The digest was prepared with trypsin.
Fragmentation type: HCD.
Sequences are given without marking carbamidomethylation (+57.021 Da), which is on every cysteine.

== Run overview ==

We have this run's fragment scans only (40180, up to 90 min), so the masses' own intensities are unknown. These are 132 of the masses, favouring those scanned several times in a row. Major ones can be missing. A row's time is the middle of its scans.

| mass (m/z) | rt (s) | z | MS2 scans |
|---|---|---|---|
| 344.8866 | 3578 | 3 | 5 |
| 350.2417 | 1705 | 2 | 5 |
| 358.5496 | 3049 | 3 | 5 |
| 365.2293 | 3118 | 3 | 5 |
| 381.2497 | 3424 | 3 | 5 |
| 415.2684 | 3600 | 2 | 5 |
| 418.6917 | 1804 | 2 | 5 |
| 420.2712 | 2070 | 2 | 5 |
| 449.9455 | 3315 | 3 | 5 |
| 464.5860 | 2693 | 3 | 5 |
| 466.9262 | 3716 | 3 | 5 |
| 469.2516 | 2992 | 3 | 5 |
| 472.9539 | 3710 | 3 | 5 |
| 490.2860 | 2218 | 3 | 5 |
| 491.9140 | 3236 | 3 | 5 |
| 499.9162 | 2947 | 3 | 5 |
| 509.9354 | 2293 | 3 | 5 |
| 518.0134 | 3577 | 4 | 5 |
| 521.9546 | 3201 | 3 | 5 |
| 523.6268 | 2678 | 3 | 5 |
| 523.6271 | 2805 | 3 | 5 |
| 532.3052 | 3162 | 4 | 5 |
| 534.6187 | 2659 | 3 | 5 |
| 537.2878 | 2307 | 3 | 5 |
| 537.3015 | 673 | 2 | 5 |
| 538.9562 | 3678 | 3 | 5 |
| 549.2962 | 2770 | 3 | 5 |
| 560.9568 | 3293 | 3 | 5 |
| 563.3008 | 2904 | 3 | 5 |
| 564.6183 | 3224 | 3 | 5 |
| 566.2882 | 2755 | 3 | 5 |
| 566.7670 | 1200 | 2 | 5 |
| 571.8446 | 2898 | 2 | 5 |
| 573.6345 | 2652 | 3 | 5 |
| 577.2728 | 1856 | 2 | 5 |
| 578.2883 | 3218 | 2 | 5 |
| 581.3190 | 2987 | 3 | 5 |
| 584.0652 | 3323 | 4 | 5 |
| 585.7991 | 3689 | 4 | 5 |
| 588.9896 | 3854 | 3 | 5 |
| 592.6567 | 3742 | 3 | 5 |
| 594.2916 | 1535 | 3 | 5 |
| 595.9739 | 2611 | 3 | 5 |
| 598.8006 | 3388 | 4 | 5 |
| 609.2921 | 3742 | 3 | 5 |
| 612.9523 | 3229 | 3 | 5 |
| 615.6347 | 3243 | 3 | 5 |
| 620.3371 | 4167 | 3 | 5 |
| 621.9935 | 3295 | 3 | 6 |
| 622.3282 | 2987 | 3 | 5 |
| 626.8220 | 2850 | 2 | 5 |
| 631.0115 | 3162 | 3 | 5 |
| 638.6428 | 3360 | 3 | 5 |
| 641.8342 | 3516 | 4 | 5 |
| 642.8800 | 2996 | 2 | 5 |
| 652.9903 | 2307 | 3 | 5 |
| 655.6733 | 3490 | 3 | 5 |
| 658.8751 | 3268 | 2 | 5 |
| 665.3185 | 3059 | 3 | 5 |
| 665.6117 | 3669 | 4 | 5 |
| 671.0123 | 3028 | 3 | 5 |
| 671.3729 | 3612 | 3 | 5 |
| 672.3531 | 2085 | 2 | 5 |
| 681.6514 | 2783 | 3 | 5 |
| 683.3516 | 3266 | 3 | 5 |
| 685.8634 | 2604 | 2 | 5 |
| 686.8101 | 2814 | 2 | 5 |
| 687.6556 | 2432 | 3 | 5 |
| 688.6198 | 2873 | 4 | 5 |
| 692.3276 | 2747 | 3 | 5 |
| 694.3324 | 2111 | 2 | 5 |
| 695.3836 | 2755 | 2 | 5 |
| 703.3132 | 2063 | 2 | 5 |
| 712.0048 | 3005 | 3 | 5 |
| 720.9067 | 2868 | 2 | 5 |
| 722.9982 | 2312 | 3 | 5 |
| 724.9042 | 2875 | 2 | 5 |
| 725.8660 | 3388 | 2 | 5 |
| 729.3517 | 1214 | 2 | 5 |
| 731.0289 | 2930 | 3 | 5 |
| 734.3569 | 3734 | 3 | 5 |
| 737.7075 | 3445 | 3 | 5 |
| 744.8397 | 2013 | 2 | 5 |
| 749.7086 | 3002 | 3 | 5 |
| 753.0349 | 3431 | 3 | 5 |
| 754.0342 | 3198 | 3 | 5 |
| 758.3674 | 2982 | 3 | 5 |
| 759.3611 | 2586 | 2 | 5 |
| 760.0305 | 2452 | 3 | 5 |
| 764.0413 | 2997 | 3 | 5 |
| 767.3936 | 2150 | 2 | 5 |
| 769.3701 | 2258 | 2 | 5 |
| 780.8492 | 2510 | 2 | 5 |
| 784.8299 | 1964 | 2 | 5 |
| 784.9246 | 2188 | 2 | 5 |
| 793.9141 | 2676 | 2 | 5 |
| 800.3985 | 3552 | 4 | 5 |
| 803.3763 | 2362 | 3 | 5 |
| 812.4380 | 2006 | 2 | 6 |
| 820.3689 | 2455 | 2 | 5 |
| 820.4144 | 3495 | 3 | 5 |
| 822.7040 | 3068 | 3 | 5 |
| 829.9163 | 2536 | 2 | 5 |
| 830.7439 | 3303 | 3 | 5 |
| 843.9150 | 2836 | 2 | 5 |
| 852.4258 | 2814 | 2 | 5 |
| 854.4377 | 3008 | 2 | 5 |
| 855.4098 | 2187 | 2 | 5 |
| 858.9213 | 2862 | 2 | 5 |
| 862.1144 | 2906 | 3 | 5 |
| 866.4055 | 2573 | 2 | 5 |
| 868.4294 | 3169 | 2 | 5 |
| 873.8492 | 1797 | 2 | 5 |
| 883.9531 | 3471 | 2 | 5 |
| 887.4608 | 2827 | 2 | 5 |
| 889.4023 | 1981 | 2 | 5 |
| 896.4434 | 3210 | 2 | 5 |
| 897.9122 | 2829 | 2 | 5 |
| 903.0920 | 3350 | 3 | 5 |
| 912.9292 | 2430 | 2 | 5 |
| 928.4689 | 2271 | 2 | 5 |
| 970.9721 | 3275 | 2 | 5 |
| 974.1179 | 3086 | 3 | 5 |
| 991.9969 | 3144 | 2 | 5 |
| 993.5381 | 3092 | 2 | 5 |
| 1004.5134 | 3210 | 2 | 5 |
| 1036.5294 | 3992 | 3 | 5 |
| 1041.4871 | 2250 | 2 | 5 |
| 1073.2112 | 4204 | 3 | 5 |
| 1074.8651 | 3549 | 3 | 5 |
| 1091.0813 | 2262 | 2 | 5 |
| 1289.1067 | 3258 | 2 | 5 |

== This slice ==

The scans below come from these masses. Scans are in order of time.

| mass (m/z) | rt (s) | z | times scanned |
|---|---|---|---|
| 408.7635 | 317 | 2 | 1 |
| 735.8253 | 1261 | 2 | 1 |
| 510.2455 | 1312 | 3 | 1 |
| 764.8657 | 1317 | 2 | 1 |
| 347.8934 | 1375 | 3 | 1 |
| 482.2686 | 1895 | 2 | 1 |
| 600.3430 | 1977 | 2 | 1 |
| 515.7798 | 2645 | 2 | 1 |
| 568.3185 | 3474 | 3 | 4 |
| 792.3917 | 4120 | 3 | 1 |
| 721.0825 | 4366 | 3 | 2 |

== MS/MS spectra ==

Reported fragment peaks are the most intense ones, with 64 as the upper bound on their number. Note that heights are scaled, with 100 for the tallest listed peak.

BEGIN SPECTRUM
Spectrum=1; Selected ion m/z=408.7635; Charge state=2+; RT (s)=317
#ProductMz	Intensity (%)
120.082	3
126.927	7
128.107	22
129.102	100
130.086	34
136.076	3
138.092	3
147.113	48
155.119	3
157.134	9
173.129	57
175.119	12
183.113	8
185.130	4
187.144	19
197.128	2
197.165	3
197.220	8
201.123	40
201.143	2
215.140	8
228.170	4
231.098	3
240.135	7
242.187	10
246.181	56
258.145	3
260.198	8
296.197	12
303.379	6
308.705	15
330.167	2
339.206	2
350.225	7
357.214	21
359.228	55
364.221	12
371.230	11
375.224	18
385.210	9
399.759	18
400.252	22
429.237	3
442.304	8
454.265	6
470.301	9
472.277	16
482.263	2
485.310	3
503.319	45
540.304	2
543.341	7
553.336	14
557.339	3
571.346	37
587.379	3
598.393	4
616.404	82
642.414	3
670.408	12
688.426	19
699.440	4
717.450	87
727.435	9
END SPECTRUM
Annotation: 147.113 is y1+, 246.181 is y2+, 375.224 is y3+, 503.319 is y4+, 616.404 is y5+, 308.705 is y5++, 717.450 is y6+, 359.228 is y6++, 201.123 is b2+, 442.304 is b4+, 571.346 is b5+, 670.408 is b6+, 129.102 is y1-H2O+, 130.086 is y1-NH3+, 228.170 is y2-H2O+, 357.214 is y3-H2O+, 485.310 is y4-H2O+, 598.393 is y5-H2O+, 699.440 is y6-H2O+, 350.225 is y6-H2O++, 183.113 is b2-H2O+, 296.197 is b3-H2O+, 553.336 is b5-H2O+, 173.129 is a2+, 642.414 is a6+, 399.759 is parent-H2O++, 400.252 is parent-NH3++, 187.144 is int(TI-CO), 197.128 is int(TI-H2O), 215.140 is int(TI), 240.135 is int(KE-H2O), 242.187 is int(IK), 258.145 is int(KE), 371.230 is int(IKE), 472.277 is int(TIKE)
Potential peptides: {"VTIKEVK": "fairly confident"}

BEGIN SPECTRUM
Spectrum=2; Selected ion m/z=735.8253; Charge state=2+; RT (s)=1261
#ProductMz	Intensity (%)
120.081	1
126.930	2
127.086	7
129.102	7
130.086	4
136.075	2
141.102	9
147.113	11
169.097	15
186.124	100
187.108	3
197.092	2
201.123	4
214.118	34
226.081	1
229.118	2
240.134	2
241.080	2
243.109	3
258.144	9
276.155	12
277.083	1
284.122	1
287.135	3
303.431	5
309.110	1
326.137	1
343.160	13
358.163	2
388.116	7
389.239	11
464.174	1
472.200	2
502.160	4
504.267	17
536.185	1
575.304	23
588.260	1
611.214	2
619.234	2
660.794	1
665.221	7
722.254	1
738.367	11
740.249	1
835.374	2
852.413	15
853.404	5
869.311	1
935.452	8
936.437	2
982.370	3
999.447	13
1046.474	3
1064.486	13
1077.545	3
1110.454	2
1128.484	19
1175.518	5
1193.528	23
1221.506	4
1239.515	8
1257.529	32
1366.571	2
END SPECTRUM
Annotation: 147.113 is y1+, 276.155 is y2+, 389.239 is y3+, 504.267 is y4+, 575.304 is y5+, 738.367 is y6+, 852.413 is y7+, 999.447 is y8+, 1128.484 is y9+, 1257.529 is y10+, 214.118 is b2+, 343.160 is b3+, 472.200 is b4+, 619.234 is b5+, 129.102 is y1-H2O+, 130.086 is y1-NH3+, 258.144 is y2-H2O+, 835.374 is y7-NH3+, 935.452 is y8-CH4SO+, 1064.486 is y9-CH4SO+, 1193.528 is y10-CH4SO+, 1239.515 is y10-H2O+, 197.092 is b2-NH3+, 326.137 is b3-NH3+, 186.124 is a2+, 201.123 is int(VE-CO), 229.118 is int(VE), 277.083 is int(EM(ox)), 358.163 is int(VEE), 464.174 is int(NYAD), 136.075 is imm. Y
Potential peptides: {"NVEEM(ox)NYADIEK": "confident"}

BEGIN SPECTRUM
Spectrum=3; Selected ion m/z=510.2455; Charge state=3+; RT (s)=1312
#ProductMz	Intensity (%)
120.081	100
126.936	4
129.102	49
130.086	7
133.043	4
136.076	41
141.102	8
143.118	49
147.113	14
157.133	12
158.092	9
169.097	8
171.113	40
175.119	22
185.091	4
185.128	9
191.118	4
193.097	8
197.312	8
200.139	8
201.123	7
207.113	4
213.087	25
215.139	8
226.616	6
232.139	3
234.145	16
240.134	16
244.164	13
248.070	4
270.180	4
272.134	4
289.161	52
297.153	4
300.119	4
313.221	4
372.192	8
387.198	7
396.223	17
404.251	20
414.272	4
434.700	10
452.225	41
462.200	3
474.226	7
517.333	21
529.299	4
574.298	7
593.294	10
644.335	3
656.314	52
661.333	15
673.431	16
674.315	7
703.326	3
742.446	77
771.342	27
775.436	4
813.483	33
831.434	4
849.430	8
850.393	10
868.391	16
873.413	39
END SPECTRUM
Annotation: 175.119 is y1+, 232.139 is y2+, 289.161 is y3+, 452.225 is y4+, 226.616 is y4++, 656.314 is y6+, 771.342 is y7+, 868.391 is y8+, 434.700 is y8++, 200.139 is b2+, 313.221 is b3+, 414.272 is b4+, 574.298 is b5+, 661.333 is b6+, 873.413 is b8+, 158.092 is y1-NH3+, 272.134 is y3-NH3+, 185.091 is int(SP), 213.087 is int(PD), 215.139 is int(LT), 248.070 is int(CS), 300.119 is int(SPD), 462.200 is int(LTCS), 120.081 is imm. F, 133.043 is imm. C(cam), 136.076 is imm. Y
Potential peptides: {"AKLTCSPDFGYGGR": "confident"}

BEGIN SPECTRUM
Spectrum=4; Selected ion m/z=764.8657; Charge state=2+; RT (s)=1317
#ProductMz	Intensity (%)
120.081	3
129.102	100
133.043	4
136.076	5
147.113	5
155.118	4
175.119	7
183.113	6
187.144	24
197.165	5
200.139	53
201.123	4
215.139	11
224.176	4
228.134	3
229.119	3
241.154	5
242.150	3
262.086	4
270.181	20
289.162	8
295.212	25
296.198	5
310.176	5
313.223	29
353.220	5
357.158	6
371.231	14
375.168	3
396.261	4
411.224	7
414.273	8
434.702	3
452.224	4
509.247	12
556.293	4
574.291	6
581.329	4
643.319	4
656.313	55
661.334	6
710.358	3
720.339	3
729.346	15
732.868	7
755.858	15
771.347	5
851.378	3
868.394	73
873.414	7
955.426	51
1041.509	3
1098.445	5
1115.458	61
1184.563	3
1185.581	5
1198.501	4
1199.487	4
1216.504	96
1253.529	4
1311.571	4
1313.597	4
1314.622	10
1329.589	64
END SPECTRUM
Same neutral mass as scan 3, at another charge and at about the same time. Recurring here: scan 3's b8+, y1+, y3+, y4+, y6+, y7+, y8+ and y8++.
Annotation: 175.119 is y1+, 289.162 is y3+, 452.224 is y4+, 509.247 is y5+, 656.313 is y6+, 771.347 is y7+, 868.394 is y8+, 434.702 is y8++, 955.426 is y9+, 1115.458 is y10+, 1216.504 is y11+, 1329.589 is y12+, 729.346 is y13++, 200.139 is b2+, 313.223 is b3+, 414.273 is b4+, 661.334 is b6+, 873.414 is b8+, 1198.501 is y11-H2O+, 1199.487 is y11-NH3+, 1311.571 is y12-H2O+, 720.339 is y13-H2O++, 183.113 is b2-NH3+, 295.212 is b3-H2O+, 296.198 is b3-NH3+, 396.261 is b4-H2O+, 556.293 is b5-H2O+, 643.319 is b6-H2O+, 755.858 is parent-H2O++, 187.144 is int(LT-CO), 215.139 is int(LT), 262.086 is int(TC), 357.158 is int(LTC-H2O), 375.168 is int(LTC), 120.081 is imm. F, 133.043 is imm. C(cam), 136.076 is imm. Y
Potential peptides: {"AKLTCSPDFGYGGR": "confident"}

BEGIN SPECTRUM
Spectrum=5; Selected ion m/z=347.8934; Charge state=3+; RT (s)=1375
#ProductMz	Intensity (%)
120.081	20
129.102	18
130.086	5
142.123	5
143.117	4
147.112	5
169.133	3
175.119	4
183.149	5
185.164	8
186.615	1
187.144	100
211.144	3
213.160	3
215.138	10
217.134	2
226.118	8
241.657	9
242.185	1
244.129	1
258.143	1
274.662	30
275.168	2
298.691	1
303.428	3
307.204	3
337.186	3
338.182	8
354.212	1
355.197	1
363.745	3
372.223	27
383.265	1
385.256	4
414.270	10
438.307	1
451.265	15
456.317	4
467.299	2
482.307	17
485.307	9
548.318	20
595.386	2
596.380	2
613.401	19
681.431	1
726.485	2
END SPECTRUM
Annotation: 147.112 is y1+, 275.168 is y2+, 372.223 is y3+, 186.615 is y3++, 485.307 is y4+, 613.401 is y5+, 307.204 is y5++, 726.485 is y6+, 363.745 is y6++, 414.270 is y7++, 215.138 is b2+, 129.102 is y1-H2O+, 130.086 is y1-NH3+, 258.143 is y2-NH3+, 354.212 is y3-H2O+, 355.197 is y3-NH3+, 467.299 is y4-H2O+, 596.380 is y5-NH3+, 298.691 is y5-NH3++, 187.144 is a2+, 183.149 is int(LP-CO), 211.144 is int(LP), 226.118 is int(PQ), 242.185 is int(IK), 456.317 is int(ITIK)
Potential peptides: {"TITIKLPQK": "confident"}

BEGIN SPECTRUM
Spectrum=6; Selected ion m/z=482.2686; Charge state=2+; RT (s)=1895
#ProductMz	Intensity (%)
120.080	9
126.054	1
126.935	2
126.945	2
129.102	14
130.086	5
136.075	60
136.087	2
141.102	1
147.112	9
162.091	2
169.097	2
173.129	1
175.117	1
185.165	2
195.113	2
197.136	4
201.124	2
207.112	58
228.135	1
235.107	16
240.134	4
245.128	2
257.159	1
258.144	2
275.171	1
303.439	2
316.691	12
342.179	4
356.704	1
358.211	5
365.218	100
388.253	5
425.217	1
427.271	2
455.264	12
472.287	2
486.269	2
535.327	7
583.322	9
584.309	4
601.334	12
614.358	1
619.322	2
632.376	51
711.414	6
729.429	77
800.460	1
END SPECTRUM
Annotation: 147.112 is y1+, 275.171 is y2+, 388.253 is y3+, 535.327 is y4+, 632.376 is y5+, 316.691 is y5++, 729.429 is y6+, 365.218 is y6++, 800.460 is y7+, 235.107 is b2+, 129.102 is y1-H2O+, 130.086 is y1-NH3+, 257.159 is y2-H2O+, 258.144 is y2-NH3+, 356.704 is y6-NH3++, 207.112 is a2+, 141.102 is int(AP-CO), 169.097 is int(AP), 195.113 is int(PP), 245.128 is int(PF), 342.179 is int(PPF), 358.211 is int(PFL), 455.264 is int(PPFL), 486.269 is int(PFLQ), 583.322 is int(PPFLQ), 120.080 is imm. F, 136.075 is imm. Y
Potential peptides: {"YAPPFLQK": "confident"}

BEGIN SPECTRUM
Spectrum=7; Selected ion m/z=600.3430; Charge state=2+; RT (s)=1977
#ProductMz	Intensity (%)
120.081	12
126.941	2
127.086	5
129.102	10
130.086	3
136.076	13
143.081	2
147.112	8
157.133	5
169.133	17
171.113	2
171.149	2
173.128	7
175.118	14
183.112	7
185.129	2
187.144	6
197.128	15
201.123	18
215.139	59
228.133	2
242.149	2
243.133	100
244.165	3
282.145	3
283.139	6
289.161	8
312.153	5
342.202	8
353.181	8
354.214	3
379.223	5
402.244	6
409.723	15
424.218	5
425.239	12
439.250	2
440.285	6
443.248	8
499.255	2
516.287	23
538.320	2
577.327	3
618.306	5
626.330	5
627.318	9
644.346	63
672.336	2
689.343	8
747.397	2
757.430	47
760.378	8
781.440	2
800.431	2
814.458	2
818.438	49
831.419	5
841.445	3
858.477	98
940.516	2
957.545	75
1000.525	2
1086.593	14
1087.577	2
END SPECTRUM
Annotation: 175.118 is y1+, 289.161 is y2+, 402.244 is y3+, 516.287 is y4+, 644.346 is y5+, 757.430 is y6+, 858.477 is y7+, 957.545 is y8+, 1086.593 is y9+, 243.133 is b2+, 342.202 is b3+, 443.248 is b4+, 627.318 is y5-NH3+, 841.445 is y7-NH3+, 940.516 is y8-NH3+, 425.239 is b4-H2O+, 538.320 is b5-H2O+, 215.139 is a2+, 173.128 is int(VT-CO), 183.112 is int(VT-H2O), 201.123 is int(VT), 228.133 is int(NL), 242.149 is int(IQ)
Potential peptides: {"LEVTIQNLNR": "confident"}

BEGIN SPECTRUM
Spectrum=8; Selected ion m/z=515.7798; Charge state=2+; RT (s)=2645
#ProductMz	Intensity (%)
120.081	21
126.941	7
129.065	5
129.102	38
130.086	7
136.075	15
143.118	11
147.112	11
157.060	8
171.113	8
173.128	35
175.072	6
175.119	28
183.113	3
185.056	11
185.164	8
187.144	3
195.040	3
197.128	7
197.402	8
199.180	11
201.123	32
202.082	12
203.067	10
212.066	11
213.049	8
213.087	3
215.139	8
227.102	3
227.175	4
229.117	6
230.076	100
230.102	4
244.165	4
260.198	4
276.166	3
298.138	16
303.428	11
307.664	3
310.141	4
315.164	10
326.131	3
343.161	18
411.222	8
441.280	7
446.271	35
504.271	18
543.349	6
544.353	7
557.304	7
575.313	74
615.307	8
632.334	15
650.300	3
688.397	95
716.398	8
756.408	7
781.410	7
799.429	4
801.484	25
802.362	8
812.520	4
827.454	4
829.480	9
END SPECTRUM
Annotation: 175.119 is y1+, 276.166 is y2+, 446.271 is y4+, 575.313 is y5+, 688.397 is y6+, 801.484 is y7+, 230.076 is b2+, 343.161 is b3+, 557.304 is y5-H2O+, 212.066 is b2-H2O+, 213.049 is b2-NH3+, 326.131 is b3-NH3+, 202.082 is a2+, 315.164 is a3+, 143.118 is int(GL-CO), 171.113 is int(GL), 187.144 is int(LT-CO), 197.128 is int(LT-H2O), 199.180 is int(IL-CO), 215.139 is int(LT), 227.175 is int(IL)
Potential peptides: {"DNILEGLTR": "confident"}

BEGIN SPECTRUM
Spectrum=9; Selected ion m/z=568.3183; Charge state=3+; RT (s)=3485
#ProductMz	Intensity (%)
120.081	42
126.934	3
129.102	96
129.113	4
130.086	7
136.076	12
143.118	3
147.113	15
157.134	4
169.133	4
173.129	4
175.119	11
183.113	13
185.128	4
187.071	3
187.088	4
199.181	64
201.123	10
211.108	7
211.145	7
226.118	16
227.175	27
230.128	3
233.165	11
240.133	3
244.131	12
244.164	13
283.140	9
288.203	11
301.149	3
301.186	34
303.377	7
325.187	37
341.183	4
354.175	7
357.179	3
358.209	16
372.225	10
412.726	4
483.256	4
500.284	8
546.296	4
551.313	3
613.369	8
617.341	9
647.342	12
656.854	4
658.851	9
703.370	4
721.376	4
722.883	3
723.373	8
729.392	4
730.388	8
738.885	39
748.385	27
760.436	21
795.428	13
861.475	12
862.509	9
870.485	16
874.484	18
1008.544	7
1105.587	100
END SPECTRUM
Annotation: 175.119 is y1+, 288.203 is y2+, 546.296 is y4+, 647.342 is y5+, 748.385 is y6+, 861.475 is y7+, 1008.544 is y8+, 1105.587 is y9+, 617.341 is y10++, 703.370 is y12++, 738.885 is y13++, 795.428 is y14++, 227.175 is b2+, 730.388 is y13-NH3++, 199.181 is a2+, 157.134 is int(LA-CO), 185.128 is int(LA), 244.131 is int(DK), 301.149 is int(GDK), 341.183 is int(DKP), 357.179 is int(LAGD), 120.081 is imm. F, 129.113 is imm. R
Potential peptides: {"ILAGDKPFITTEELR": "confident"}

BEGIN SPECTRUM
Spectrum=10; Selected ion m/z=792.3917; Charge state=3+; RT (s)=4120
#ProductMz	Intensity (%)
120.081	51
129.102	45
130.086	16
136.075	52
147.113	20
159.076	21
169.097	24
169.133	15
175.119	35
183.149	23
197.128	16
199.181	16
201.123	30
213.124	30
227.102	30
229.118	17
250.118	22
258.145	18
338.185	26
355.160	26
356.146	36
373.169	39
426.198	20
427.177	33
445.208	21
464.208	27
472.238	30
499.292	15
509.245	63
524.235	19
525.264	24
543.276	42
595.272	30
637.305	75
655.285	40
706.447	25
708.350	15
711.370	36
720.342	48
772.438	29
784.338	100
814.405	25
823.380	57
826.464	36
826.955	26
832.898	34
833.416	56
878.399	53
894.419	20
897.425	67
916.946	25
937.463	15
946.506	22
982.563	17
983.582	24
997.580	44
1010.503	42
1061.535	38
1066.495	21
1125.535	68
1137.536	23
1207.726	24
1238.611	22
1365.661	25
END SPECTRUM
Annotation: 175.119 is y1+, 338.185 is y2+, 509.245 is y4+, 637.305 is y5+, 784.338 is y6+, 897.425 is y7+, 1010.503 is y8+, 1125.535 is y9+, 1238.611 is y10+, 832.898 is y14++, 916.946 is y16++, 159.076 is b2+, 258.145 is b3+, 373.169 is b4+, 472.238 is b5+, 543.276 is b6+, 711.370 is b8+, 937.463 is b10+, 1066.495 is b11+, 1137.536 is b12+, 1365.661 is b14+, 720.342 is y6-CH4SO+, 946.506 is y8-CH4SO+, 1061.535 is y9-CH4SO+, 355.160 is b4-H2O+, 525.264 is b6-H2O+, 169.097 is int(AP), 201.123 is int(LD-CO), 227.102 is int(PE), 229.118 is int(LD), 356.146 is int(PEE), 524.235 is int(PAPEE), 595.272 is int(PAPEEA), 136.075 is imm. Y
Potential peptides: {"TGVDVAPAPEEALDLLM(ox)QGNYR": "confident"}

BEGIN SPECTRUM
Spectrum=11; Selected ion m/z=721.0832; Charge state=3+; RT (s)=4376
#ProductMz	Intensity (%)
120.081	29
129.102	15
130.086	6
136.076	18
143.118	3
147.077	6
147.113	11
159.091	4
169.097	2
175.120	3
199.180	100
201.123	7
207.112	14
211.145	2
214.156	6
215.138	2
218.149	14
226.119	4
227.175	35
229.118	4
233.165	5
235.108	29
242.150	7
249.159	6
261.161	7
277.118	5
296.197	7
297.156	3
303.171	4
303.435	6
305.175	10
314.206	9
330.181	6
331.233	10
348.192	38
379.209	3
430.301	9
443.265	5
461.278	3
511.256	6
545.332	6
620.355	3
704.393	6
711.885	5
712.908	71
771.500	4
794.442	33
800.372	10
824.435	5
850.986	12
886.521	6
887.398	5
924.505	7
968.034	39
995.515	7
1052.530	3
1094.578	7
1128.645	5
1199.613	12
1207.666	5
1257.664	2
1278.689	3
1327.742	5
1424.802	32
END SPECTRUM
Annotation: 147.113 is y1+, 218.149 is y2+, 331.233 is y3+, 430.301 is y4+, 545.332 is y5+, 771.500 is y7+, 886.521 is y8+, 1128.645 is y10+, 1327.742 is y12+, 1424.802 is y13+, 712.908 is y13++, 794.442 is y14++, 850.986 is y15++, 924.505 is y16++, 968.034 is y17++, 227.175 is b2+, 314.206 is b3+, 461.278 is b4+, 129.102 is y1-H2O+, 130.086 is y1-NH3+, 201.123 is y2-NH3+, 620.355 is y11-NH3++, 704.393 is y13-NH3++, 296.197 is b3-H2O+, 443.265 is b4-H2O+, 199.180 is a2+, 169.097 is int(PA), 207.112 is int(SF-CO), 229.118 is int(DL), 233.165 is int(FL-CO), 235.108 is int(SF), 261.161 is int(FL), 297.156 is int(PAQ), 330.181 is int(ISF-H2O), 348.192 is int(ISF), 511.256 is int(SFLY), 120.081 is imm. F, 136.076 is imm. Y
Potential peptides: {"LISFLYPAQNKDLLDVLAK": "confident"}

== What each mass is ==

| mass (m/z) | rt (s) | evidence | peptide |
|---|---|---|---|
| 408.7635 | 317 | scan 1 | VTIKEVK |
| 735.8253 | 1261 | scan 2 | NVEEM(ox)NYADIEK |
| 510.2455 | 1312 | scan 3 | AKLTCSPDFGYGGR |
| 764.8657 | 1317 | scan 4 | AKLTCSPDFGYGGR |
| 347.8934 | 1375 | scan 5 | TITIKLPQK |
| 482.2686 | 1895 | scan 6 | YAPPFLQK |
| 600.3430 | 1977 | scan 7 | LEVTIQNLNR |
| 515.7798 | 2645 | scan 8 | DNILEGLTR |
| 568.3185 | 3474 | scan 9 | ILAGDKPFITTEELR |
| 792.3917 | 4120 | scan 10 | TGVDVAPAPEEALDLLM(ox)QGNYR |
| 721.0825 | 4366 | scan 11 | LISFLYPAQNKDLLDVLAK |